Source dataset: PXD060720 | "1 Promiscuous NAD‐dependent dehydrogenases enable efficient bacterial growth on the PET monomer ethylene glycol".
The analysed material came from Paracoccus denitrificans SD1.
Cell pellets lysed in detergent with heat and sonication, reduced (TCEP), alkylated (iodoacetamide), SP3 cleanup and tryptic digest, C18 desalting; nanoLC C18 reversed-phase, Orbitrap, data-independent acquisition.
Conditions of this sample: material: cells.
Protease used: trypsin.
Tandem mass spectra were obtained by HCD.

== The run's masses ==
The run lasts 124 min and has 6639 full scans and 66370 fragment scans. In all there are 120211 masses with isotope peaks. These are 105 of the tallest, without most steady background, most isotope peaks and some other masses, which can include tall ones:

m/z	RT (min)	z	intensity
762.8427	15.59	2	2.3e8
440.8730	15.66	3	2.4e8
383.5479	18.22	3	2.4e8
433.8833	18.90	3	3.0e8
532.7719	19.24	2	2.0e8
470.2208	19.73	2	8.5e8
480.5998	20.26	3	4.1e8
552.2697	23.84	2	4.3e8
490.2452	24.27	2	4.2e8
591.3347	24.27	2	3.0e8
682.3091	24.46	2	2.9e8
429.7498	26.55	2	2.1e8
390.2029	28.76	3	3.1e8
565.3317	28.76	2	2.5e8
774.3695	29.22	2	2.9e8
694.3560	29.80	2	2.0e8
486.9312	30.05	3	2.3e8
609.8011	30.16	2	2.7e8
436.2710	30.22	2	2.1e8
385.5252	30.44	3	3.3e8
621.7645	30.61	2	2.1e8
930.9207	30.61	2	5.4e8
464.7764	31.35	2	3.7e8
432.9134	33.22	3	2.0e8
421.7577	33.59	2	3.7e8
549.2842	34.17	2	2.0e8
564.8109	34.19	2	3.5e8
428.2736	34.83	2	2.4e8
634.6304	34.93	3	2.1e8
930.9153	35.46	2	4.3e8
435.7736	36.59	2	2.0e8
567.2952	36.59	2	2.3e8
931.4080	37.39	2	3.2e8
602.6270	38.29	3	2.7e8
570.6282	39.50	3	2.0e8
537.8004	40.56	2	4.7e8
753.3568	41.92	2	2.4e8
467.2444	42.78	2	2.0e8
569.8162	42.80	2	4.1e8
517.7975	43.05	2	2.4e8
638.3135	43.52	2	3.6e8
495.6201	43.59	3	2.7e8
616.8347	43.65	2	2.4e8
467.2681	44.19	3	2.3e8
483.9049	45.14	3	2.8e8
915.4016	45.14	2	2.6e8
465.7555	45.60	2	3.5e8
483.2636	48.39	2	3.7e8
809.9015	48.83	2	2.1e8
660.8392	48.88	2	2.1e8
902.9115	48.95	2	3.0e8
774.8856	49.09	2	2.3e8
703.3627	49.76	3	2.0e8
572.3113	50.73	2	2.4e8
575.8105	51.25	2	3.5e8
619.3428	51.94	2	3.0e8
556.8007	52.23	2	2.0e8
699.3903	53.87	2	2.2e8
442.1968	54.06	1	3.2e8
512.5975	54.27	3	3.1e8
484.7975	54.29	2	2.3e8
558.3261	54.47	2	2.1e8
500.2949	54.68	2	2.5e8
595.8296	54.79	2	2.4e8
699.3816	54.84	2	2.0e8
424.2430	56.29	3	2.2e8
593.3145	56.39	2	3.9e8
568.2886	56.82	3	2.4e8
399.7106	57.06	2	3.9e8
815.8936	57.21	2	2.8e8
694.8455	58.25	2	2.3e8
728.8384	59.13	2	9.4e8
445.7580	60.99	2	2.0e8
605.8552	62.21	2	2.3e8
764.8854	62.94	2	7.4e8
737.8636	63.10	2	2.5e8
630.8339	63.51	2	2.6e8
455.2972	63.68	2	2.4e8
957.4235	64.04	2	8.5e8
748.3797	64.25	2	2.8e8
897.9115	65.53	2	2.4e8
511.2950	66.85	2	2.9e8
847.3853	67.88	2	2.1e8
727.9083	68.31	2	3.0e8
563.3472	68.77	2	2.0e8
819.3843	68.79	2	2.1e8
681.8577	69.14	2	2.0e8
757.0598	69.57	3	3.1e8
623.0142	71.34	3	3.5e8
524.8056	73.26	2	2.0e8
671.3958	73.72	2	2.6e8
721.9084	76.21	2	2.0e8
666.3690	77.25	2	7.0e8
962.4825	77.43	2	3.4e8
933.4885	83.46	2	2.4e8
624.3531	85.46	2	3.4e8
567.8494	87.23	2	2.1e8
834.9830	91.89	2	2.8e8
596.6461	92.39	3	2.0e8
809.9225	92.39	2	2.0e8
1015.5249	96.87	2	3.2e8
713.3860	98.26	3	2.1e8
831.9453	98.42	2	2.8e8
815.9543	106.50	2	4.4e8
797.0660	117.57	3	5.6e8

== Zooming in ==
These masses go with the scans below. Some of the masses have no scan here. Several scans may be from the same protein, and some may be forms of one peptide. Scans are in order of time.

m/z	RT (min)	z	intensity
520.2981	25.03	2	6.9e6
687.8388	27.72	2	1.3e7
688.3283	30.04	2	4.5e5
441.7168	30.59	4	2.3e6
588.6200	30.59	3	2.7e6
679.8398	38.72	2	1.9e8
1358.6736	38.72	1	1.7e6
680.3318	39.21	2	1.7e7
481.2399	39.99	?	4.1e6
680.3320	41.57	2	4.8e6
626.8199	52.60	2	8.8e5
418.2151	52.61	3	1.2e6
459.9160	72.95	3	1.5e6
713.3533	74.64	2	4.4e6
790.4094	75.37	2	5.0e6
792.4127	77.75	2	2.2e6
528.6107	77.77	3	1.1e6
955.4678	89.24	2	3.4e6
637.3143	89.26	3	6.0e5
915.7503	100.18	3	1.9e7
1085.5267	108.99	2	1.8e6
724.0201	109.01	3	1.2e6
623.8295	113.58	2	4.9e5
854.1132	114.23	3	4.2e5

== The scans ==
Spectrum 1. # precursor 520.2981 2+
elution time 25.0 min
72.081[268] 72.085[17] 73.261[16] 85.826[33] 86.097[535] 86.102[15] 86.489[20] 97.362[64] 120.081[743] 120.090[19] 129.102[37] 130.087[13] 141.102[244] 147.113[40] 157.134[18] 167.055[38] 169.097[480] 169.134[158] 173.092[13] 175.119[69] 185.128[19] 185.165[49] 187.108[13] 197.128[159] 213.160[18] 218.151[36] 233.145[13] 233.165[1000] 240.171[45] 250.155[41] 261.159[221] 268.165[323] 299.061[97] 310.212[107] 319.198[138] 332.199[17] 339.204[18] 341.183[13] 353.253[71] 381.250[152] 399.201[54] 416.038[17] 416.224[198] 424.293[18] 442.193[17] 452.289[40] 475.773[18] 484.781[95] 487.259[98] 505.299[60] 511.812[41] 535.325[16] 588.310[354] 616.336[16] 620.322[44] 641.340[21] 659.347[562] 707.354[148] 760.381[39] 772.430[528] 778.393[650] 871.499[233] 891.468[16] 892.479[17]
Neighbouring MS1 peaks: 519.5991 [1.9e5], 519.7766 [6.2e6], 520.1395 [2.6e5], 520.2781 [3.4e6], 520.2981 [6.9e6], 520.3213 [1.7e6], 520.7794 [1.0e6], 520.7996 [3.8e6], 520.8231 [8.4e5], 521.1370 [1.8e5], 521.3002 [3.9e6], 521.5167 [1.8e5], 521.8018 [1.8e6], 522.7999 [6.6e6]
Peak identities: 659.35 = y7; 86.10 = Imm-L/I; 772.43 = y8; 169.10 = b2; 588.31 = y6; 268.17 = b3; 72.08 = Imm-V; 141.10 = a2; 871.50 = y9; 416.22 = y4; 197.13 = PV internal; 169.13 = PV-CO internal; 381.25 = b4; 310.21 = PVL internal; 487.26 = y5; 484.78 = y10++; 353.25 = a4; 175.12 = y1; 399.20 = y4-NH3; 185.17 = VL-CO internal; 240.17 = a3; 250.16 = b3-H2O; 452.29 = b5; 641.34 = y7-H2O; 185.13 = LA internal; 213.16 = VL internal; 424.29 = a5; 157.13 = LA-CO internal; 475.77 = y10-H2O++; 535.33 = b6-H2O; 341.18 = ATAP internal; 173.09 = AT internal
Candidate: APVLATAPGSR (confidence 0.99)
Protein: Cobyrinic acid a,c-diamide synthase (Pden_0073, A1AY46)
Another precursor seems to contribute: FIASDSVTAK [z=2] - 147.11 = y1; 218.15 = y2; 261.16 = b2; 319.20 = y3; 332.20 = b3; 505.30 = y5; 620.32 = y6; 707.35 = y7; 778.39 = y8

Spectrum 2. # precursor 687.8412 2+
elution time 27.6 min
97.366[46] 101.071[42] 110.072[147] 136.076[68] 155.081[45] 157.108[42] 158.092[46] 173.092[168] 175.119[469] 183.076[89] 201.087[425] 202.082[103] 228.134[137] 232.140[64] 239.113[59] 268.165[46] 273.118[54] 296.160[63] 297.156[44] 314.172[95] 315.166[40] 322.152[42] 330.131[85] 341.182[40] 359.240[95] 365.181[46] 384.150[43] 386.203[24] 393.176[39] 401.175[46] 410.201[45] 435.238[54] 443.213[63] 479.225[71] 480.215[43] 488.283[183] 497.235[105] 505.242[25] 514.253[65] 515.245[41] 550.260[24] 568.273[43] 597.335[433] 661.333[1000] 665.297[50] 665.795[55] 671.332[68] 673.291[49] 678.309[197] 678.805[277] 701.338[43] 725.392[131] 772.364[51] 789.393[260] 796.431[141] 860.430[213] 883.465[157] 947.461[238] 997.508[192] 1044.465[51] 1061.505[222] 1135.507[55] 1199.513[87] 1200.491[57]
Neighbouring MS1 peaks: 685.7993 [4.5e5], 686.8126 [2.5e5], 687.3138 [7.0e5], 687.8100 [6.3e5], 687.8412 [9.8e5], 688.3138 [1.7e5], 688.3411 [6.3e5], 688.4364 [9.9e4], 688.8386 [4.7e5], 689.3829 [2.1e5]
Peak identities: 661.33 = y5; 175.12 = y1; 597.34 = y5-CH4SO; 201.09 = b2; 789.39 = y6; 947.46 = y8; 1061.51 = y9; 860.43 = y7; 997.51 = y9-CH4SO; 173.09 = a2; 883.47 = y8-CH4SO; 796.43 = y7-CH4SO; 228.13 = LN internal; 725.39 = y6-CH4SO; 497.24 = b5-H2O; 202.08 = NS internal; 314.17 = b3; 183.08 = b2-H2O; 296.16 = b3-H2O; 273.12 = NSA internal; 435.24 = y3; 772.36 = y6-NH3; 158.09 = y1-NH3; 401.18 = NSAQ internal; 410.20 = b4-H2O; 297.16 = AQP internal; 568.27 = b6-H2O; 157.11 = y1-H2O; 322.15 = y2; 101.07 = Imm-Q; 515.25 = b5; 315.17 = LNS internal; 386.20 = ALNS internal
Candidate: EALNSAQPELM[+15.9949]R (confidence 0.90)
Protein: Small ribosomal subunit protein bS20 (rpsT, A1BAN4)

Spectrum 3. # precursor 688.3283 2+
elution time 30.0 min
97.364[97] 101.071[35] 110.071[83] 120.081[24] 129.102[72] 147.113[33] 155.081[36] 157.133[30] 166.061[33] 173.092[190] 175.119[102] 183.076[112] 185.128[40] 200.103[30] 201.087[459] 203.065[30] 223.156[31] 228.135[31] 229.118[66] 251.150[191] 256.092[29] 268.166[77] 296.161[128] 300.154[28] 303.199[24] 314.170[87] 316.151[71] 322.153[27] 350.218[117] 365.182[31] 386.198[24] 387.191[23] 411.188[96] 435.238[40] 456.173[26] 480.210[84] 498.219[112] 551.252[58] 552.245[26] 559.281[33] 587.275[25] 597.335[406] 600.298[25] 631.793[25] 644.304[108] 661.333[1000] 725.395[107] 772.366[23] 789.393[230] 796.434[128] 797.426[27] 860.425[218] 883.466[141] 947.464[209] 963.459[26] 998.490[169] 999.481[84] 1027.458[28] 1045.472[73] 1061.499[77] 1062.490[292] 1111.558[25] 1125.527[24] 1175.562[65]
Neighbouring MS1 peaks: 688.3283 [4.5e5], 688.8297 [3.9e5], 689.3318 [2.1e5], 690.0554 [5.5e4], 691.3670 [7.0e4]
Against scan 2, this peptide measures about 0.97 Da heavier. Shared peaks include that scan's b3, y1, y2, y3, y5, y6, y7 and y8. Shifted by that mass: that scan's y9 to 1062.49.
Peak identities: 661.33 = y5; 201.09 = b2; 597.34 = y5-CH4SO; 1062.49 = y9; 789.39 = y6; 860.43 = y7; 947.46 = y8; 173.09 = a2; 998.49 = y9-CH4SO; 883.47 = y8-CH4SO; 796.43 = y7-CH4SO; 296.16 = b3-H2O; 183.08 = b2-H2O; 498.22 = b5-H2O; 644.30 = y5-NH3; 725.40 = y6-CH4SO; 175.12 = y1; 411.19 = b4-H2O; 314.17 = b3; 1045.47 = y9-NH3; 316.15 = LN[+0.9840]S internal; 229.12 = LN[+0.9840] internal; 1175.56 = y10; 435.24 = y3; 185.13 = AL internal; 101.07 = Imm-Q; 203.07 = N[+0.9840]S internal; 157.13 = AL-CO internal; 200.10 = AQ internal; 300.15 = ALN[+0.9840] internal; 322.15 = y2; 587.28 = b6; 386.20 = y6-H2O++; 772.37 = y6-NH3
Candidate: EALN[+0.9840]SAQPELM[+15.9949]R (confidence 0.99)
Protein: Small ribosomal subunit protein bS20 (rpsT, A1BAN4)

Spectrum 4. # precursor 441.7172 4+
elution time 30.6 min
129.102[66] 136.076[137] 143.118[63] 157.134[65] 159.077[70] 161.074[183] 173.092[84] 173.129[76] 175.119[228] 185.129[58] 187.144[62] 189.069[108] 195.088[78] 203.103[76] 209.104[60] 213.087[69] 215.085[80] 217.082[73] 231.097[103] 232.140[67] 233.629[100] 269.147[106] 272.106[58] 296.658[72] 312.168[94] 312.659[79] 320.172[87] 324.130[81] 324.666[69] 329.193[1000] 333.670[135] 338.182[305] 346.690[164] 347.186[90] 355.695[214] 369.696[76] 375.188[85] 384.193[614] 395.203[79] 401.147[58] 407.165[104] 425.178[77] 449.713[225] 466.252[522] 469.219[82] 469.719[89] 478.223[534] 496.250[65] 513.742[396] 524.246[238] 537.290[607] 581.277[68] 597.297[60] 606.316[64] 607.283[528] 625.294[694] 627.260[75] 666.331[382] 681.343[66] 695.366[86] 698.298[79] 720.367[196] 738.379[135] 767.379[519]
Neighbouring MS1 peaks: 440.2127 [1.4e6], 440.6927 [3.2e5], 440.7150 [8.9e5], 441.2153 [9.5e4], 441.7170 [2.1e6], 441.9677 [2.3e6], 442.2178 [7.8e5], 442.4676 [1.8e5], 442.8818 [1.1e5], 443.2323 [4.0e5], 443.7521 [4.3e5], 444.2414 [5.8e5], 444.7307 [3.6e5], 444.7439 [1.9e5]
Peak identities: 329.19 = y3; 625.29 = b6; 384.19 = y7++; 537.29 = y5; 478.22 = y9++; 607.28 = b6-H2O; 466.25 = y4; 767.38 = y7; 513.74 = y10++; 666.33 = y6; 338.18 = b3; 524.25 = b5; 175.12 = y1; 449.71 = y8++; 720.37 = b7-H2O; 161.07 = GM-CO internal; 333.67 = y6++; 738.38 = b7; 189.07 = GM internal; 269.15 = y5++; 231.10 = ET internal; 233.63 = y4++; 312.17 = y3-NH3; 469.72 = y9-H2O++ M+1; 320.17 = b3-H2O; 375.19 = y7-H2O++; 469.22 = y9-H2O++; 324.13 = HGE internal; 395.20 = b4; 195.09 = HG internal; 425.18 = HGET internal; 203.10 = ET-CO internal; 173.13 = a2; 369.70 = b7++; 213.09 = ET-H2O internal; 324.67 = y6-H2O++; 232.14 = y2; 157.13 = IA-CO internal; 496.25 = a5; 597.30 = a6; 209.10 = AH internal; 185.13 = IA internal
Candidate: SLHGETIAGMTEAHPGR (confidence 0.99)
Protein: Cobyrinic acid a,c-diamide synthase (Pden_0073, A1AY46)

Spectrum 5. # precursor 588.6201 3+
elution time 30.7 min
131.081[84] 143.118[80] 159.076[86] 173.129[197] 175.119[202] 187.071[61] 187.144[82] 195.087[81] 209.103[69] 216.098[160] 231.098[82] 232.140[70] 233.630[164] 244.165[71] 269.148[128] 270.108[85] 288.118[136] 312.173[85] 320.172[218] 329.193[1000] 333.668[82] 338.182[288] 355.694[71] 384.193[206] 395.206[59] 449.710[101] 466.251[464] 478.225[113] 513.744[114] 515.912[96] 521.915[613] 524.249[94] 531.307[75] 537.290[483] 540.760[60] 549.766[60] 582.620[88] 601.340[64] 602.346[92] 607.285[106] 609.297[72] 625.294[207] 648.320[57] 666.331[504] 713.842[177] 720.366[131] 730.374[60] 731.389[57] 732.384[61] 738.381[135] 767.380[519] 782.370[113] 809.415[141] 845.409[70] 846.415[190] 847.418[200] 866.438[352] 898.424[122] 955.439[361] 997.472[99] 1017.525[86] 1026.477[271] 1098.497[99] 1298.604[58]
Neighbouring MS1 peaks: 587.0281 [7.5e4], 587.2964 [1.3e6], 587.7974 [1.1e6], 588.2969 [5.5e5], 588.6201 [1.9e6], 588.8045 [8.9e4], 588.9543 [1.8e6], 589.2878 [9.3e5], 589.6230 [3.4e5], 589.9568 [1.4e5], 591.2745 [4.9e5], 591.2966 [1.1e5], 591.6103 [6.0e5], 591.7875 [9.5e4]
Same neutral mass as scan 4, at another charge and at about the same time. The peaks in common include that scan's y5++, y6, y6++, y7, y7++, y8++, y9++ and y10++.
Peak identities: 329.19 = y3; 521.92 = y15+++; 767.38 = y7; 666.33 = y6; 537.29 = y5; 466.25 = y4; 955.44 = y9; 866.44 = b9; 338.18 = b3; 1026.48 = y10; 320.17 = b3-H2O; 625.29 = b6; 384.19 = y7++; 175.12 = y1; 173.13 = a2; 713.84 = y14++; 233.63 = y4++; 809.42 = b8; 288.12 = GET internal; 738.38 = b7; 720.37 = b7-H2O; 269.15 = y5++; 898.42 = y8; 513.74 = y10++; 478.23 = y9++; 782.37 = y15++; 607.29 = b6-H2O; 449.71 = y8++; 997.47 = b10; 524.25 = b5; 582.62 = precursor-H2O+++; 159.08 = GE-CO internal; 270.11 = GET-H2O internal; 231.10 = ET internal; 333.67 = y6++; 195.09 = HG internal; 232.14 = y2; 209.10 = AH internal; 187.07 = GE internal; 540.76 = b11-H2O++; 549.77 = b11++; 395.21 = b4; 1298.60 = b13; 648.32 = y6-H2O
Candidate: SLHGETIAGMTEAHPGR (confidence 0.99)
Protein: Cobyrinic acid a,c-diamide synthase (Pden_0073, A1AY46)

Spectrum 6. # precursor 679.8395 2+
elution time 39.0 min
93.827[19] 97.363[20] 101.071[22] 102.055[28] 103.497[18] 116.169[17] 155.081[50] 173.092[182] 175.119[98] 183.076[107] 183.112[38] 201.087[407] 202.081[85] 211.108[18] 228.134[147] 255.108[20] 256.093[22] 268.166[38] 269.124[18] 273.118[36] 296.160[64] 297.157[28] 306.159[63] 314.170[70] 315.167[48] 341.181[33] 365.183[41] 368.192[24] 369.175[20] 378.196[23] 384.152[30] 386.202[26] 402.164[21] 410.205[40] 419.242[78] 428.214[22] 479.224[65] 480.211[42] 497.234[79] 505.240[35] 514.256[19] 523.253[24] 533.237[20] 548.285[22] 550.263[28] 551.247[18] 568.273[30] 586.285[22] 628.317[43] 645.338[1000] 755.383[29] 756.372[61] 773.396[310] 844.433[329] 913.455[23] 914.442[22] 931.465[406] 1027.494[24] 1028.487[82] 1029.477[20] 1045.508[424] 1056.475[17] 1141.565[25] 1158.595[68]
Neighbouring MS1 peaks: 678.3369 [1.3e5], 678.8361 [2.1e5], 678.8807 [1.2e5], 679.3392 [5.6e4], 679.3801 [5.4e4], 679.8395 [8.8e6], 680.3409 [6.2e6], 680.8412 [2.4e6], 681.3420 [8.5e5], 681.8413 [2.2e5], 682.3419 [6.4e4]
Compared with scan 2, the neutral mass is about 16.00 Da lighter. The peaks in common include scan 2's b2, b3 and y1. Moved by the same mass: scan 2's y3 to 419.24, y5 to 645.34, y6 to 773.40, y7 to 844.43, y8 to 931.47.
Peak identities: 645.34 = y5; 1045.51 = y9; 201.09 = b2; 931.47 = y8; 844.43 = y7; 773.40 = y6; 173.09 = a2; 228.13 = LN internal; 183.08 = b2-H2O; 175.12 = y1; 202.08 = NS internal; 1028.49 = y9-NH3; 497.23 = b5-H2O; 419.24 = y3; 314.17 = b3; 1158.60 = y10; 296.16 = b3-H2O; 306.16 = y2; 756.37 = y6-NH3; 315.17 = LNS internal; 628.32 = y5-NH3; 410.21 = b4-H2O; 273.12 = NSA internal; 568.27 = b6-H2O; 755.38 = y6-H2O; 297.16 = AQP internal; 102.06 = a1; 386.20 = ALNS internal; 1141.57 = y10-NH3; 1027.49 = y9-H2O; 523.25 = y9++; 378.20 = y6-H2O++; 913.46 = y8-H2O; 548.29 = y4; 428.21 = b4; 586.29 = b6; 101.07 = Imm-Q; 914.44 = y8-NH3; 255.11 = NSA-H2O internal; 514.26 = y9-H2O++
Candidate: EALNSAQPELMR (confidence 0.99)
Protein: Small ribosomal subunit protein bS20 (rpsT, A1BAN4)

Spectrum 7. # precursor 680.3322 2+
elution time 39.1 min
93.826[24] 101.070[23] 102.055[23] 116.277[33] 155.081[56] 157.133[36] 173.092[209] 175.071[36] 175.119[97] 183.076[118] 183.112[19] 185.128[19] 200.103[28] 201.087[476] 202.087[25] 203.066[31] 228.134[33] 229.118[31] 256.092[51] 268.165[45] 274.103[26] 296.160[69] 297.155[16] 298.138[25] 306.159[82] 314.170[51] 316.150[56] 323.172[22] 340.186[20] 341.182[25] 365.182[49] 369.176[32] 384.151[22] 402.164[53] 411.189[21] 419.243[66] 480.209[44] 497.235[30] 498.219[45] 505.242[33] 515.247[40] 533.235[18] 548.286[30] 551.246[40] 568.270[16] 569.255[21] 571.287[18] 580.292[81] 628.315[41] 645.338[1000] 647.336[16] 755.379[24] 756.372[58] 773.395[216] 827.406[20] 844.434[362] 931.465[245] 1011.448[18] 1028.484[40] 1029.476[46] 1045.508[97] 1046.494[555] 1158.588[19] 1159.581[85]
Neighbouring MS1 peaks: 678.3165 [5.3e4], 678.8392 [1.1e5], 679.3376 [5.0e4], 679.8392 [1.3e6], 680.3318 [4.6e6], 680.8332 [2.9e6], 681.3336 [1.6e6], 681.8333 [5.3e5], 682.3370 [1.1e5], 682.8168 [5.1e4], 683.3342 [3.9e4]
Compared with scan 6, this peptide measures about 0.99 Da heavier. Shared peaks include scan 6's y1, y2, y3, y4, y5, y6, y7 and y8. Moved by the same mass: that scan's y9 to 1046.49, y10 to 1159.58.
Peak identities: 645.34 = y5; 1046.49 = y9; 201.09 = b2; 844.43 = y7; 931.47 = y8; 773.40 = y6; 173.09 = a2; 183.08 = b2-H2O; 175.12 = y1; 1159.58 = y10; 306.16 = y2; 580.29 = y10++; 296.16 = b3-H2O; 419.24 = y3; 756.37 = y6-NH3; 316.15 = LN[+0.9840]S internal; 402.16 = N[+0.9840]SAQ internal; 256.09 = N[+0.9840]SA-H2O internal; 314.17 = b3; 1029.48 = y9-NH3; 498.22 = b5-H2O; 628.32 = y5-NH3; 1028.48 = y9-H2O; 175.07 = N[+0.9840]S-CO internal; 157.13 = AL-CO internal; 203.07 = N[+0.9840]S internal; 229.12 = LN[+0.9840] internal; 548.29 = y4; 200.10 = AQ internal; 274.10 = N[+0.9840]SA internal; 298.14 = LN[+0.9840]S-H2O internal; 102.06 = a1; 101.07 = Imm-Q; 569.26 = b6-H2O; 411.19 = b4-H2O; 340.19 = PEL internal; 827.41 = y7-NH3; 185.13 = AL internal; 571.29 = y10-H2O++; 297.16 = AQP internal
Candidate: EALN[+0.9840]SAQPELMR (confidence 0.99)
Protein: Small ribosomal subunit protein bS20 (rpsT, A1BAN4)

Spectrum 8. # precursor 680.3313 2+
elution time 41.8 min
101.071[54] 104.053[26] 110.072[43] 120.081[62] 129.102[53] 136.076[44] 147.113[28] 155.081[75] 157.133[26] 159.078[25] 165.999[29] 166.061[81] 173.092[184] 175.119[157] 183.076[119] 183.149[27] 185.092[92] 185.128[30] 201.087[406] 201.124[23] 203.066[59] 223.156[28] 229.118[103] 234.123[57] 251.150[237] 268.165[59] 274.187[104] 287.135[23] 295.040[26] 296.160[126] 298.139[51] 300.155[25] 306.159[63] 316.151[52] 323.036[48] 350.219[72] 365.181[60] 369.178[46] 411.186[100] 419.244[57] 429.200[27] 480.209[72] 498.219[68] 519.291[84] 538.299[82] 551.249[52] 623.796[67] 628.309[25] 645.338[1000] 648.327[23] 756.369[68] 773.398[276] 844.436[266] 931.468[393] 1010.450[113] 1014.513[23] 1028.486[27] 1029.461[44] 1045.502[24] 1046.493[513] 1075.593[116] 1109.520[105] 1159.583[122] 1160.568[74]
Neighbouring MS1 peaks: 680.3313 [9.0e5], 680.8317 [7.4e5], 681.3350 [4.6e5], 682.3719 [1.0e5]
Same precursor as scan 7, but 3 min later. The peaks in common include scan 7's y2, y3, y5, y6, y7, y8, y9 and y10.
Peak identities: 645.34 = y5; 1046.49 = y9; 201.09 = b2; 931.47 = y8; 773.40 = y6; 844.44 = y7; 173.09 = a2; 175.12 = y1; 296.16 = b3-H2O; 1159.58 = y10; 183.08 = b2-H2O; 229.12 = LN[+0.9840] internal; 411.19 = b4-H2O; 756.37 = y6-NH3; 498.22 = b5-H2O; 306.16 = y2; 203.07 = N[+0.9840]S internal; 419.24 = y3; 101.07 = Imm-Q; 316.15 = LN[+0.9840]S internal; 298.14 = LN[+0.9840]S-H2O internal; 1029.46 = y9-NH3; 185.13 = AL internal; 429.20 = b4; 1028.49 = y9-H2O; 157.13 = AL-CO internal; 104.05 = Imm-M; 300.16 = ALN[+0.9840] internal; 159.08 = SA internal; 628.31 = y5-NH3; 287.14 = SAQ internal; 201.12 = LN[+0.9840]-CO internal
Candidate: EALN[+0.9840]SAQPELMR (confidence 0.99)
Protein: Small ribosomal subunit protein bS20 (rpsT, A1BAN4)

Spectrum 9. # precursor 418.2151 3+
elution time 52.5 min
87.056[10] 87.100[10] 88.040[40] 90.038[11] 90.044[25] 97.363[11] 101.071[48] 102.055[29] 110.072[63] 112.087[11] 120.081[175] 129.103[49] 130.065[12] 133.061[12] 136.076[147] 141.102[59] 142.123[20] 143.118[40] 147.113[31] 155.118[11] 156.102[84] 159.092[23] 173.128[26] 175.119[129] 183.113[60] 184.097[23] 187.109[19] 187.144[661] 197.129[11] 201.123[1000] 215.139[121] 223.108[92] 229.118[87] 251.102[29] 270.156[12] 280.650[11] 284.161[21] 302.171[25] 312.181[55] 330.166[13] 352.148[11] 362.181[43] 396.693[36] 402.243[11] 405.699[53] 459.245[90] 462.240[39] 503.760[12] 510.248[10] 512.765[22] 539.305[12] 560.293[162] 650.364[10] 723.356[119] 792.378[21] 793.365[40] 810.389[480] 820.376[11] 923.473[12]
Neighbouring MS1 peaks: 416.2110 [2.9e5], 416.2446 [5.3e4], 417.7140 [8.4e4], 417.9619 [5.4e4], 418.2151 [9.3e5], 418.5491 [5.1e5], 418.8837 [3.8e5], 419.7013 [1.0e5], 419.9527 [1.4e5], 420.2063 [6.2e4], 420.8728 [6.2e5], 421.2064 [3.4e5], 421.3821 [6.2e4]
Peak identities: 201.12 = a2; 187.14 = IT-CO internal; 810.39 = y6; 120.08 = Imm-F; 560.29 = y4; 136.08 = Imm-Y; 175.12 = y1; 215.14 = IT internal; 723.36 = y5; 223.11 = SY-CO internal; 459.25 = y3; 229.12 = b2; 110.07 = Imm-H; 312.18 = y2; 405.70 = y6++; 362.18 = y5++; 88.04 = a1; 793.37 = y6-NH3; 462.24 = y7++; 396.69 = y6-H2O++; 251.10 = SY internal; 302.17 = a3; 512.77 = y8++; 792.38 = y6-H2O; 330.17 = b3; 923.47 = y7; 503.76 = y8-H2O++; 352.15 = SYT internal; 280.65 = y4++; 112.09 = Imm-R-NH3; 197.13 = IT-H2O internal
Candidate: DITLSYTFHR (confidence 0.99)
Protein: Cytochrome c oxidase assembly protein CtaG (ctaG, A1BA38)

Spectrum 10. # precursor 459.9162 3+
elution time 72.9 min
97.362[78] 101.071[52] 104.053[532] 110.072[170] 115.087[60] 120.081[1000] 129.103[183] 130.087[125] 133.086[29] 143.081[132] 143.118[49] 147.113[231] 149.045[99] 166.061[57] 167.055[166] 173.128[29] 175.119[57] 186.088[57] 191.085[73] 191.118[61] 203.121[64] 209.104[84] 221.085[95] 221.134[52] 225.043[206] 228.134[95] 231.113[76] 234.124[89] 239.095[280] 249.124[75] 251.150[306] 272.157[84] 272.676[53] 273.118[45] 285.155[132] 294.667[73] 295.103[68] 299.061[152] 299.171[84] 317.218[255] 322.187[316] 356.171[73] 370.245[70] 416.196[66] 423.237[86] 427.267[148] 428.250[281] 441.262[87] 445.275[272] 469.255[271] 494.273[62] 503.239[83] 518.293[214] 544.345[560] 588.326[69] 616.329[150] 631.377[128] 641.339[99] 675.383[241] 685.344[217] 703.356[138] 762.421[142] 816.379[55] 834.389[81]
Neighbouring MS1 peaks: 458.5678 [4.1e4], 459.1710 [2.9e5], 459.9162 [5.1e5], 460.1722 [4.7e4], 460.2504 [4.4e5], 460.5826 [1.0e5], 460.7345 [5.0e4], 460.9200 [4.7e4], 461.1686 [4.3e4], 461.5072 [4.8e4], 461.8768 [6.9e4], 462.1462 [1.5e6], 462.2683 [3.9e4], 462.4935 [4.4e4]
Peak identities: 120.08 = Imm-F; 544.35 = y5; 104.05 = Imm-M; 322.19 = b3; 251.15 = b2; 428.25 = y4-NH3; 445.28 = y4; 469.26 = b4; 317.22 = y3; 675.38 = y6; 147.11 = y1; 685.34 = b6-H2O; 129.10 = y1-H2O; 110.07 = Imm-H; 616.33 = b5; 427.27 = y4-H2O; 762.42 = y7; 703.36 = b6; 285.16 = VQG internal; 130.09 = y1-NH3; 228.13 = VQ internal; 441.26 = a4; 209.10 = HA internal; 299.17 = QGI internal; 503.24 = HAFF internal; 834.39 = b7; 356.17 = HAF internal; 588.33 = a5; 416.20 = MVQG internal; 186.09 = QG internal; 816.38 = b7-H2O; 272.68 = y5++; 101.07 = Imm-Q
Candidate: IHAFFSMVQGIK (confidence 0.99)
Protein: Cobyrinic acid a,c-diamide synthase (Pden_0073, A1AY46)

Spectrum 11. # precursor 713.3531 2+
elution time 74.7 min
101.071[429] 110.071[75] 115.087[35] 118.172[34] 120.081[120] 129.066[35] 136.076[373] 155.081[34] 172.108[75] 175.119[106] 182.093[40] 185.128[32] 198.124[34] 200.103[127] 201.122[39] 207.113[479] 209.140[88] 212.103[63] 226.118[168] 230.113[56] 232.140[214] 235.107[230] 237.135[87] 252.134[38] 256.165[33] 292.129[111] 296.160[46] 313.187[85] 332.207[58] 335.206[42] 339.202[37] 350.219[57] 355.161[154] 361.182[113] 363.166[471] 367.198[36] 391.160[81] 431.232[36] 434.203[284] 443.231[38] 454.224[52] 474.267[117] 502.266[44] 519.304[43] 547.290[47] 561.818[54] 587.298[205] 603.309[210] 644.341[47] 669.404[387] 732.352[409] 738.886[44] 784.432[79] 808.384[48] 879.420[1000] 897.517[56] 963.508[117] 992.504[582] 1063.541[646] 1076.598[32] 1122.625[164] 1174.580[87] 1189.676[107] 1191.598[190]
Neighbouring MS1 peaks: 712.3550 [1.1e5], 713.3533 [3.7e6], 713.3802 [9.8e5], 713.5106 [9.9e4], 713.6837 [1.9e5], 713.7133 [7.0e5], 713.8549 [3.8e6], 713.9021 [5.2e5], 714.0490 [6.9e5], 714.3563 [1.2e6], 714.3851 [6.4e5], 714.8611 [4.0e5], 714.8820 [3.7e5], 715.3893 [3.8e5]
Peak identities: 879.42 = y7; 1063.54 = y9; 992.50 = y8; 207.11 = a2; 363.17 = b3; 101.07 = Imm-Q; 732.35 = y6; 136.08 = Imm-Y; 434.20 = b4; 235.11 = b2; 232.14 = y2; 603.31 = y5; 587.30 = y10-H2O++; 1191.60 = y10; 200.10 = QA internal; 120.08 = Imm-F; 474.27 = y4; 361.18 = y3; 292.13 = YQ internal; 175.12 = y1; 1174.58 = y10-NH3; 313.19 = QAL internal; 172.11 = QA-CO internal; 547.29 = b5; 185.13 = AL internal
Candidate: AYQALFEEIEGR (confidence 0.99)
Protein: Cobyrinic acid a,c-diamide synthase (Pden_0073, A1AY46)

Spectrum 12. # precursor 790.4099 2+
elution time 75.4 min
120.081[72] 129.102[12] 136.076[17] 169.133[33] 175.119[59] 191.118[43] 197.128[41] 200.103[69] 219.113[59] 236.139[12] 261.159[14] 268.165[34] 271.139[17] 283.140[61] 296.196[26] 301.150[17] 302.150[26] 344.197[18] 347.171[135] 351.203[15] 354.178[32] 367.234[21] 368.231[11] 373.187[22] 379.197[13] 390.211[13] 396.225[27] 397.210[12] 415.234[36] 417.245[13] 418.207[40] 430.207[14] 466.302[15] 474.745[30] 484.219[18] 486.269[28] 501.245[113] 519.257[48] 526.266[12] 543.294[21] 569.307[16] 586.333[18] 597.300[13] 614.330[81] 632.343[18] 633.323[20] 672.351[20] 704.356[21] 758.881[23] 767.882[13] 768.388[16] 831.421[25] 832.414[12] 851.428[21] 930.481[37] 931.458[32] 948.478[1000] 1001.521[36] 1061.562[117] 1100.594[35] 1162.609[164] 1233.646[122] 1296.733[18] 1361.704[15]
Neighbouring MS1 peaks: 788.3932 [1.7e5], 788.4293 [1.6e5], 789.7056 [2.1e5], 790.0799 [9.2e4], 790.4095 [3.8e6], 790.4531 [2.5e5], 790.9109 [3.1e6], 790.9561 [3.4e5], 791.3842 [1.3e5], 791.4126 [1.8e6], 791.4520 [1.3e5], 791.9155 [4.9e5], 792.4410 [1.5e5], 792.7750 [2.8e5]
Peak identities: 948.48 = y8; 1162.61 = y10; 347.17 = b3; 1233.65 = y11; 1061.56 = y9; 501.25 = b5-H2O; 614.33 = b6-H2O; 120.08 = Imm-F; 200.10 = AQ internal; 283.14 = QAT-H2O internal; 219.11 = b2; 175.12 = y1; 519.26 = b5; 191.12 = a2; 418.21 = b4; 931.46 = y8-NH3; 474.75 = y8++; 851.43 = y7; 704.36 = y6; 672.35 = y12-H2O++; 633.32 = y5; 632.34 = b6; 301.15 = QAT internal; 271.14 = AQA internal; 1361.70 = y12; 390.21 = a4; 417.25 = y3
Candidate: FAQATIPFASEIER (confidence 0.99)
Protein: Cobyrinic acid a,c-diamide synthase (Pden_0073, A1AY46)

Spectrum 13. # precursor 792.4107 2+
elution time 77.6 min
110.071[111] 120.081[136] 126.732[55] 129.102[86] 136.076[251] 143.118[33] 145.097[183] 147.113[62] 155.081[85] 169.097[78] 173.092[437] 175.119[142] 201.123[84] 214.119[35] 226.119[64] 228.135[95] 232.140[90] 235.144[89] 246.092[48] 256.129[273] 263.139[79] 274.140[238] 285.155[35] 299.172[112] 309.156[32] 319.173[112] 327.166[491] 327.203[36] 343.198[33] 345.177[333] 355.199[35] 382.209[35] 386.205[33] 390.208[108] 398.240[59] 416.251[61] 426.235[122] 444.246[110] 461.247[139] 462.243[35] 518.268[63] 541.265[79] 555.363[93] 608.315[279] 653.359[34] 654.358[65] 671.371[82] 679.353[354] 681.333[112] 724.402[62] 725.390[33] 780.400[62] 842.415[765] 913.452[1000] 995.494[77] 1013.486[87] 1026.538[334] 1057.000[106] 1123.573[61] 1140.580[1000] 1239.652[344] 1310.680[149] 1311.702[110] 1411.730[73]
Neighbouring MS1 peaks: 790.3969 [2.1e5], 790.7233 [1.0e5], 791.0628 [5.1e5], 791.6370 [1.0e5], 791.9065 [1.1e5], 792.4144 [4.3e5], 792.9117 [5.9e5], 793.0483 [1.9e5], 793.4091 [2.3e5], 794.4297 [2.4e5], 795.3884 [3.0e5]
Peak identities: 1140.58 = y11; 913.45 = y9; 842.42 = y8; 327.17 = b4-H2O; 173.09 = b2; 679.35 = y7; 1239.65 = y12; 1026.54 = y10; 345.18 = b4; 608.32 = y6; 256.13 = b3-H2O; 136.08 = Imm-Y; 274.14 = b3; 145.10 = a2; 1310.68 = y13; 175.12 = y1; 461.25 = y5; 120.08 = Imm-F; 426.24 = b5-H2O; 319.17 = y3; 299.17 = NLA internal; 444.25 = b5; 390.21 = y4; 228.14 = NL internal; 232.14 = y2; 155.08 = b2-H2O; 671.37 = b7; 541.27 = b6-NH3; 1411.73 = y14; 724.40 = b8-H2O; 416.25 = a5; 1123.57 = b11; 398.24 = AVNL internal; 327.20 = VNL internal; 214.12 = VN internal; 285.16 = AVN internal; 653.36 = b7-H2O; 343.20 = ATAV internal; 725.39 = b8-NH3; 386.21 = TAVN internal
Candidate: TATAVNLAYAFAASGR (confidence 0.99)
Protein: Cobyrinic acid a,c-diamide synthase (Pden_0073, A1AY46)

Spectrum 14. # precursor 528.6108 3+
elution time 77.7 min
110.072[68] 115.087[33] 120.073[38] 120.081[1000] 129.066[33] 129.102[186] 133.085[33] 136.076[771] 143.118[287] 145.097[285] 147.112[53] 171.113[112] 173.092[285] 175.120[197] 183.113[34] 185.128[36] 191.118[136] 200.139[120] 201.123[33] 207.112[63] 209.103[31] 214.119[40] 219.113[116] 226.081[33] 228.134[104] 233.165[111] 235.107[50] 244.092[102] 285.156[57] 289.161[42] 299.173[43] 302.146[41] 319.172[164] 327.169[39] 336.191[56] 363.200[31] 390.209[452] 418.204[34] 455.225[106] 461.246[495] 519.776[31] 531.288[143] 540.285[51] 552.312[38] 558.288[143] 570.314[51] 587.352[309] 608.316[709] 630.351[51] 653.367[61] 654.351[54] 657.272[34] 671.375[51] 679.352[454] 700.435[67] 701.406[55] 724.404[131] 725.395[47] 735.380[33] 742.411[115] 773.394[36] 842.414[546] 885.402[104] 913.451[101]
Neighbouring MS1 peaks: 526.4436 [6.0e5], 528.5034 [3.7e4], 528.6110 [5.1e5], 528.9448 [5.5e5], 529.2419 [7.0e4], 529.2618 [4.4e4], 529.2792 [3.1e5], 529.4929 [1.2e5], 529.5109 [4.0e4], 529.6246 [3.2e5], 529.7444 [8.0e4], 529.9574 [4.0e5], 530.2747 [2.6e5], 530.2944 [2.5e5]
Same neutral mass as scan 13, in a different charge state and at about the same time. Shared peaks include that scan's y1, y3, y4, y5, y6, y7, y8 and y9.
Peak identities: 120.08 = Imm-F; 136.08 = Imm-Y; 608.32 = y6; 842.41 = y8; 461.25 = y5; 679.35 = y7; 390.21 = y4; 143.12 = AV-CO internal; 173.09 = b2; 145.10 = a2; 175.12 = y1; 319.17 = y3; 558.29 = b6; 191.12 = AF-CO internal; 724.40 = b8-H2O; 200.14 = NL-CO internal; 219.11 = AF internal; 742.41 = b8; 171.11 = AV internal; 228.13 = NL internal; 913.45 = y9; 207.11 = AY-CO internal; 653.37 = b7-H2O; 285.16 = AVN internal; 654.35 = b7-NH3; 671.38 = b7; 235.11 = AY internal; 299.17 = NLA internal; 302.15 = y3-NH3; 214.12 = VN internal; 327.17 = b4-H2O; 185.13 = LA internal
Candidate: TATAVNLAYAFAASGR (confidence 0.99)
Protein: Cobyrinic acid a,c-diamide synthase (Pden_0073, A1AY46)

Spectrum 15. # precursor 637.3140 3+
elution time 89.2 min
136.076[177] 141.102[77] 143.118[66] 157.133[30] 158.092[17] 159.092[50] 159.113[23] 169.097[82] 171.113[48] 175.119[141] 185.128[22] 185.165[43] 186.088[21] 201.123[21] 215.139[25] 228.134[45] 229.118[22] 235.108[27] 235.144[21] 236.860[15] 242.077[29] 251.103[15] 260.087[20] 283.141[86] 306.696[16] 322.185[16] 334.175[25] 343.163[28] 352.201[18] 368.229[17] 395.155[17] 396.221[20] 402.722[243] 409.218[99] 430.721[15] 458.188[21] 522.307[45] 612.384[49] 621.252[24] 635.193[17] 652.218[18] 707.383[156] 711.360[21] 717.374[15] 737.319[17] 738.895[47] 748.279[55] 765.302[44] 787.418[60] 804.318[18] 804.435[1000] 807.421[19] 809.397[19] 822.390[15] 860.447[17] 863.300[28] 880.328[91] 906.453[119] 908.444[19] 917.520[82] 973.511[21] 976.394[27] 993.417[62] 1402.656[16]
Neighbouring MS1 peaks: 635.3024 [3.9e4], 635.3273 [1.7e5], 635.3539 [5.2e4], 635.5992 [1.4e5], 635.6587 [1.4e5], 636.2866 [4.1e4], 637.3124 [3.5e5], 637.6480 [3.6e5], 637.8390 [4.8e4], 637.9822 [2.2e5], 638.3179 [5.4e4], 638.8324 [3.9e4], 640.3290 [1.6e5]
Peak identities: 804.44 = y7; 402.72 = y7++; 136.08 = Imm-Y; 707.38 = y6; 175.12 = y1; 409.22 = y3; 880.33 = b8; 283.14 = PAN internal; 917.52 = y8; 169.10 = PA internal; 141.10 = PA-CO internal; 993.42 = b9; 787.42 = y7-NH3; 748.28 = b7-NH3; 522.31 = y4; 228.13 = NL internal; 765.30 = b7; 242.08 = b3-H2O; 863.30 = b8-NH3; 343.16 = DNL internal; 235.11 = SF internal; 976.39 = b9-NH3; 229.12 = LD internal; 201.12 = IS internal; 458.19 = DNLD internal; 186.09 = AN internal; 396.22 = LPAN internal; 260.09 = b3; 652.22 = b6; 158.09 = y1-NH3; 635.19 = b6-NH3; 322.19 = y2
Candidate: GSDYDNLDILPANISFR (confidence 0.99)
Protein: Cobyrinic acid a,c-diamide synthase (Pden_0073, A1AY46)

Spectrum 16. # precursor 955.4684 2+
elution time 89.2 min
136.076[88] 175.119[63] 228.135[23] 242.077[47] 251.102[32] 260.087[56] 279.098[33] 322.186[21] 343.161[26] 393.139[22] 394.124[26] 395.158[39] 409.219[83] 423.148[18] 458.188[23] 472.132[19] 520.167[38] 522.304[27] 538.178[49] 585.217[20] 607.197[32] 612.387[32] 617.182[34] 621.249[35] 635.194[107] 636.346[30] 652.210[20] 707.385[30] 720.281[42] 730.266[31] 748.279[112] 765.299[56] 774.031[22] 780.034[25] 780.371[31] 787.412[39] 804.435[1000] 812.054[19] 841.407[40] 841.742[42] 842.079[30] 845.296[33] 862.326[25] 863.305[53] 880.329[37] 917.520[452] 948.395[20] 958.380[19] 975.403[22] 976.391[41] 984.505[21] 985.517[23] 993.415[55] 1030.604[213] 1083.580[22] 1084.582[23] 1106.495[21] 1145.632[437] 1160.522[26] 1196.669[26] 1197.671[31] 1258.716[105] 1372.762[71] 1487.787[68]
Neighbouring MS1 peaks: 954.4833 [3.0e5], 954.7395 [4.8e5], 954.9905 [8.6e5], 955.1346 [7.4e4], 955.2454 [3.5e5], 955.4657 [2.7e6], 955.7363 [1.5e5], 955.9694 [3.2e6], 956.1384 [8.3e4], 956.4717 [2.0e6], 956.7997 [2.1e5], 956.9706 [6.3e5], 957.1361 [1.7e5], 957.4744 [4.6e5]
The same neutral mass as scan 15, at another charge and at about the same time. The peaks in common include that scan's b9, y1, y2, y3, y4, y6, y7 and y8.
Peak identities: 804.44 = y7; 917.52 = y8; 1145.63 = y10; 1030.60 = y9; 748.28 = b7-NH3; 635.19 = b6-NH3; 1258.72 = y11; 136.08 = Imm-Y; 409.22 = y3; 1372.76 = y12; 1487.79 = y13; 175.12 = y1; 260.09 = b3; 765.30 = b7; 993.42 = b9; 863.31 = b8-NH3; 538.18 = b5; 242.08 = b3-H2O; 976.39 = b9-NH3; 395.16 = a4; 787.41 = y7-NH3; 520.17 = b5-H2O; 880.33 = b8; 279.10 = DY internal; 251.10 = DY-CO internal; 707.39 = y6; 636.35 = y5; 522.30 = y4; 343.16 = DNL internal; 394.12 = DYD internal; 862.33 = b8-H2O; 228.14 = NL internal; 458.19 = DNLD internal; 393.14 = YDN internal; 975.40 = b9-H2O; 1106.50 = b10; 322.19 = y2; 423.15 = b4
Candidate: GSDYDNLDILPANISFR (confidence 0.99)
Protein: Cobyrinic acid a,c-diamide synthase (Pden_0073, A1AY46)
Another precursor seems to contribute: GASSHSAYDLRDPNAQVIESHTLAVLVENEPGVLAR [z=4] - 612.39 = y6; 984.51 = y9; 1083.58 = y10; 1196.67 = y11

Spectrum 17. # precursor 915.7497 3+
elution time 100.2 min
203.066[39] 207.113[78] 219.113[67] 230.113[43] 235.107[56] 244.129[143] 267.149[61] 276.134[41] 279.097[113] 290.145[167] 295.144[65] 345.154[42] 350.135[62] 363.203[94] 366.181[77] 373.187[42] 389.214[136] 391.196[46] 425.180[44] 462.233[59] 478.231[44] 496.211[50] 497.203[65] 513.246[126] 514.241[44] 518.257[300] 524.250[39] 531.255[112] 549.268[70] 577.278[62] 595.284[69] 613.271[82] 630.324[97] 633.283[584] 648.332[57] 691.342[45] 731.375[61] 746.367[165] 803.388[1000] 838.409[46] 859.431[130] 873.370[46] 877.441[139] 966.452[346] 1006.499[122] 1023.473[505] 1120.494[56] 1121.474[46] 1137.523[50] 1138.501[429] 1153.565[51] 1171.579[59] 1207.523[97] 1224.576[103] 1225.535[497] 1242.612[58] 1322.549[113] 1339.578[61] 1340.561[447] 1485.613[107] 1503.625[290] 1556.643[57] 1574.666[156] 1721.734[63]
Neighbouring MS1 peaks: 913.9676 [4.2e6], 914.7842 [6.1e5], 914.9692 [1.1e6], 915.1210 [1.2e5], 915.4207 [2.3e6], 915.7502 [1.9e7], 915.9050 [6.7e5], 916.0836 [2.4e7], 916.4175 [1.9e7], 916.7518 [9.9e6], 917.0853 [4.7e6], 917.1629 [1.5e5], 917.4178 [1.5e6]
Peak identities: no assignments
Candidate: unassigned
Seems to contain ions of: SVGFSAVTGAFFAYDSNGYGIDEVDR [z=3] - 244.13 = b3; 290.15 = y2; 389.21 = y3; 391.20 = b4; 478.23 = b5; 518.26 = y4; 549.27 = b6; 633.28 = y5; 648.33 = b7; 746.37 = y6; 803.39 = y7; 877.44 = b10; 966.45 = y8; 1023.47 = y9; 1137.52 = y10; 1171.58 = b12; 1242.61 = b13; 1339.58 = y12

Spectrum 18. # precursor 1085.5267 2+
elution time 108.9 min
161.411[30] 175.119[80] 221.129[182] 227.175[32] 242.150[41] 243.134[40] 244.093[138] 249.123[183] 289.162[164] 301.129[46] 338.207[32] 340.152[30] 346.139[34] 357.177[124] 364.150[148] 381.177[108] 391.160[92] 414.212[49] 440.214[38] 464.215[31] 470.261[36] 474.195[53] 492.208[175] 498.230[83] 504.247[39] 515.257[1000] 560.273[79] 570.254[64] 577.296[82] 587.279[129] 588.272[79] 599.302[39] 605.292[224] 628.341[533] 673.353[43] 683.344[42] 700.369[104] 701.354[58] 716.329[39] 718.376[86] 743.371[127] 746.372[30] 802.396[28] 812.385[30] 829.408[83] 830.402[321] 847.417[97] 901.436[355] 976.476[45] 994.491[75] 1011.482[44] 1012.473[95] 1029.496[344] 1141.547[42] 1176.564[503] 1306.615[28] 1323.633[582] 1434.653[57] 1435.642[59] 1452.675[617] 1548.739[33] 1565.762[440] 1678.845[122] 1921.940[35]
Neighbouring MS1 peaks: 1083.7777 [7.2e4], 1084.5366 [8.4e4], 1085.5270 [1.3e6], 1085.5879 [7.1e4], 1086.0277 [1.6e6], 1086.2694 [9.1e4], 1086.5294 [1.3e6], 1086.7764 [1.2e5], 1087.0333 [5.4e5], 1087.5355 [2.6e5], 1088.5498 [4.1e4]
Peak identities: 515.26 = y4; 1452.68 = y12; 1323.63 = y11; 628.34 = y5; 1176.56 = y10; 1565.76 = y13; 901.44 = y8; 1029.50 = y9; 830.40 = y7; 605.29 = b5; 249.12 = b2; 221.13 = a2; 492.21 = b4; 289.16 = y2; 364.15 = b3; 244.09 = DQ internal; 587.28 = b5-H2O; 743.37 = y6; 357.18 = DQL internal; 1678.85 = y14; 700.37 = b6-H2O; 847.42 = b7; 1012.47 = y9-NH3; 391.16 = FDQ internal; 718.38 = b6; 829.41 = b7-H2O; 498.23 = y4-NH3; 577.30 = a5; 175.12 = y1; 588.27 = b5-NH3; 994.49 = b8; 1435.64 = y12-NH3; 701.35 = b6-NH3; 1434.65 = y12-H2O; 474.20 = b4-H2O; 976.48 = b8-H2O; 1011.48 = y9-H2O; 1141.55 = b9; 242.15 = QL internal; 243.13 = LE internal; 504.25 = FDQL internal; 470.26 = DQLL internal; 1921.94 = y16; 346.14 = b3-H2O; 1548.74 = y13-NH3; 227.18 = LL internal; 464.22 = a4; 812.39 = y7-H2O; 1306.62 = y11-NH3
Candidate: TFDQLLEFFQASDLPENR (confidence 0.99)
Protein: Cobyrinic acid a,c-diamide synthase (Pden_0073, A1AY46)

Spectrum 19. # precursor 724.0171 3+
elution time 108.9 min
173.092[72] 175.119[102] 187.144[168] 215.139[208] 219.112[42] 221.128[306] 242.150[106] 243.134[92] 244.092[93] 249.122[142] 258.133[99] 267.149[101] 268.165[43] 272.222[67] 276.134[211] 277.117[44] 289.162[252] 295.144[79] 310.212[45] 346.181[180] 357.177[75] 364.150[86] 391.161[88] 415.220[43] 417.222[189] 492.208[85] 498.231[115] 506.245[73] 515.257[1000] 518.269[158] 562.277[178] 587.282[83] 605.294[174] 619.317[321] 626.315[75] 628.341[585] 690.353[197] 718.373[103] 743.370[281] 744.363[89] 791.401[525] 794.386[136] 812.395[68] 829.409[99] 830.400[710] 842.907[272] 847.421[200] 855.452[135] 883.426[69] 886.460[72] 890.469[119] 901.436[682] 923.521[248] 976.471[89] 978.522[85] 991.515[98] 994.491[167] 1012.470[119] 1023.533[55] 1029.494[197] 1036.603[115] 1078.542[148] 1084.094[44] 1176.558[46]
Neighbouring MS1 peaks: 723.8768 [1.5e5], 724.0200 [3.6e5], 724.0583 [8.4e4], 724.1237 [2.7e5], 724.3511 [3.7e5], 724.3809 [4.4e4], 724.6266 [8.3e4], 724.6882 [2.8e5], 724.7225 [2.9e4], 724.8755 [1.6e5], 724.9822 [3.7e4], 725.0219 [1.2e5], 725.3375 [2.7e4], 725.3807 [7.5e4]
Same neutral mass as scan 18, in a different charge state and at about the same time. Recurring here: scan 18's y2, y4, y5, y6, y7, y8, y9 and y10.
Peak identities: 515.26 = y4; 830.40 = y7; 901.44 = y8; 628.34 = y5; 221.13 = a2; 743.37 = y6; 289.16 = y2; 276.13 = FQ internal; 215.14 = LE-CO internal; 847.42 = b7; 1029.49 = y9; 605.29 = b5; 994.49 = b8; 249.12 = b2; 1012.47 = y9-NH3; 498.23 = y4-NH3; 242.15 = QL internal; 718.37 = b6; 175.12 = y1; 267.15 = FF-CO internal; 258.13 = y4++; 829.41 = b7-H2O; 244.09 = DQ internal; 243.13 = LE internal; 976.47 = b8-H2O; 391.16 = FDQ internal; 364.15 = b3; 492.21 = b4; 587.28 = b5-H2O; 295.14 = FF internal; 357.18 = DQL internal; 506.25 = y9-H2O++; 883.43 = y8-H2O; 812.40 = y7-H2O; 1176.56 = y10; 277.12 = EF internal
Candidate: TFDQLLEFFQASDLPENR (confidence 0.99)
Protein: Cobyrinic acid a,c-diamide synthase (Pden_0073, A1AY46)

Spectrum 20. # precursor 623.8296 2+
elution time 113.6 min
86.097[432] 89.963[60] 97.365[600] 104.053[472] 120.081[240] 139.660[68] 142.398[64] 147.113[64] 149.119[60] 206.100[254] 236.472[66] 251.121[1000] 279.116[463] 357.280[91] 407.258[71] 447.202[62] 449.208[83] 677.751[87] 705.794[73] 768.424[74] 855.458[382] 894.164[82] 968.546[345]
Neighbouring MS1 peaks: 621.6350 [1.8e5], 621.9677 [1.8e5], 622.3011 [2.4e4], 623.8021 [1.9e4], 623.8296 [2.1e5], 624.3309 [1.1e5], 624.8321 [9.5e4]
Peak identities: 251.12 = a2; 104.05 = Imm-M; 279.12 = b2; 86.10 = Imm-L/I; 855.46 = y7; 968.55 = y8; 120.08 = Imm-F; 768.42 = y6; 147.11 = y1
Candidate: MFLSVFDIFK (confidence 0.99)
Protein: L-serine dehydratase (Pden_4132, A1B9K2)

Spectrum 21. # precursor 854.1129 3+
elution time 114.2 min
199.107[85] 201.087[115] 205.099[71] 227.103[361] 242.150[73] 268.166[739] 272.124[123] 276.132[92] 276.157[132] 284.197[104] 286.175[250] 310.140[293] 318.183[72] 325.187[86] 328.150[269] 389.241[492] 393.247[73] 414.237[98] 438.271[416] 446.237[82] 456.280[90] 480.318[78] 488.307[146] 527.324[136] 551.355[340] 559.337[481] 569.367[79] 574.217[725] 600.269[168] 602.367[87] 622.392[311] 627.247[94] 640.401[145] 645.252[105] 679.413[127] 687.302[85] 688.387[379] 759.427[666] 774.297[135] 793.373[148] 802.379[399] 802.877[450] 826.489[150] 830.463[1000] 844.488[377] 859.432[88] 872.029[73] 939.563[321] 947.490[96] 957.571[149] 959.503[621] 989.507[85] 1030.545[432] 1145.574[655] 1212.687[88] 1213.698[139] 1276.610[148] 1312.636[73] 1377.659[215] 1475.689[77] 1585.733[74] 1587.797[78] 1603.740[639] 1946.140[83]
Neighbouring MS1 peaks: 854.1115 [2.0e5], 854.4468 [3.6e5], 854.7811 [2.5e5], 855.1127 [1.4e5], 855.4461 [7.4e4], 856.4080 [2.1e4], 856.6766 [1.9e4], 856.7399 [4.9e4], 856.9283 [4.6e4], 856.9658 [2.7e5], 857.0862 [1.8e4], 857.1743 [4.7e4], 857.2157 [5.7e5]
Peak identities: 830.46 = y8; 268.17 = b3-H2O; 574.22 = PETMD internal; 759.43 = y7; 1145.57 = y11; 1603.74 = y15; 959.50 = y9; 389.24 = y3; 559.34 = y5; 802.88 = y15++ M+1; 1030.55 = y10; 438.27 = b5-H2O; 802.38 = y15++; 688.39 = y6; 844.49 = b9; 227.10 = PE internal; 551.36 = b6-H2O; 939.56 = b10-H2O; 622.39 = b7-H2O; 310.14 = PET-H2O internal; 328.15 = PET internal; 286.18 = b3; 1377.66 = y13; 826.49 = b9-H2O; 957.57 = b10; 793.37 = y15-H2O++; 1276.61 = y12; 488.31 = y4; 640.40 = b7; 276.16 = y2; 679.41 = b8-H2O; 272.12 = AEA internal; 201.09 = AE internal; 645.25 = PETMDA internal; 284.20 = ILG internal; 276.13 = AGF internal; 456.28 = b5; 199.11 = PE-CO internal; 569.37 = b6; 1585.73 = y15-H2O; 242.15 = GLA internal; 318.18 = GFL internal; 205.10 = GF internal
Candidate: ATILGLAGFLPETMDAEAAEAVLEK (confidence 0.99)
Protein: L-serine dehydratase (Pden_4132, A1B9K2)

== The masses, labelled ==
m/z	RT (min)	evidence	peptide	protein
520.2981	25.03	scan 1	APVLATAPGSR	Cobyrinic acid a,c-diamide synthase (A1AY46)
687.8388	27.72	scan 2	EALNSAQPELM[+15.9949]R	rpsT
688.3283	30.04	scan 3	EALN[+0.9840]SAQPELM[+15.9949]R	rpsT
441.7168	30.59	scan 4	SLHGETIAGMTEAHPGR	Cobyrinic acid a,c-diamide synthase (A1AY46)
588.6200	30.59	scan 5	SLHGETIAGMTEAHPGR	Cobyrinic acid a,c-diamide synthase (A1AY46)
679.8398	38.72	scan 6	EALNSAQPELMR	rpsT
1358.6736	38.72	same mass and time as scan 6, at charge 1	EALNSAQPELMR	rpsT
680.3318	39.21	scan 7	EALN[+0.9840]SAQPELMR	rpsT
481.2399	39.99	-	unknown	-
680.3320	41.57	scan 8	EALN[+0.9840]SAQPELMR	rpsT
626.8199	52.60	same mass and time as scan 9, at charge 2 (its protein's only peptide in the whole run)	DITLSYTFHR	ctaG (rests on one peptide)
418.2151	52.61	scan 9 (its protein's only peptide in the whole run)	DITLSYTFHR	ctaG (rests on one peptide)
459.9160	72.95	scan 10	IHAFFSMVQGIK	Cobyrinic acid a,c-diamide synthase (A1AY46)
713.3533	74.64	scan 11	AYQALFEEIEGR	Cobyrinic acid a,c-diamide synthase (A1AY46)
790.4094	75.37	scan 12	FAQATIPFASEIER	Cobyrinic acid a,c-diamide synthase (A1AY46)
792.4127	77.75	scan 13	TATAVNLAYAFAASGR	Cobyrinic acid a,c-diamide synthase (A1AY46)
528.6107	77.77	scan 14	TATAVNLAYAFAASGR	Cobyrinic acid a,c-diamide synthase (A1AY46)
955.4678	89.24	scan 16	GSDYDNLDILPANISFR	Cobyrinic acid a,c-diamide synthase (A1AY46)
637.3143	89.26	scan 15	GSDYDNLDILPANISFR	Cobyrinic acid a,c-diamide synthase (A1AY46)
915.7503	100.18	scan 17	unknown	-
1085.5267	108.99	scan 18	TFDQLLEFFQASDLPENR	Cobyrinic acid a,c-diamide synthase (A1AY46)
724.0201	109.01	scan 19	TFDQLLEFFQASDLPENR	Cobyrinic acid a,c-diamide synthase (A1AY46)
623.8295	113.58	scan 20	MFLSVFDIFK	L-serine dehydratase (A1B9K2)
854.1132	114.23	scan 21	ATILGLAGFLPETMDAEAAEAVLEK	L-serine dehydratase (A1B9K2)

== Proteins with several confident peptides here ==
- Scans 1, 4, 5, 10, 11, 12, 13, 14, 15, 16, 18 and 19: 8 peptides of Cobyrinic acid a,c-diamide synthase (Pden_0073, A1AY46). These scans cover residues 16-31, 74-90, 155-215, 221-231 and 235-246 of its 249 residues.
- Scans 20 and 21: 2 peptides of L-serine dehydratase (Pden_4132, A1B9K2). These scans cover residues 1-10 and 64-88 of its 460 residues.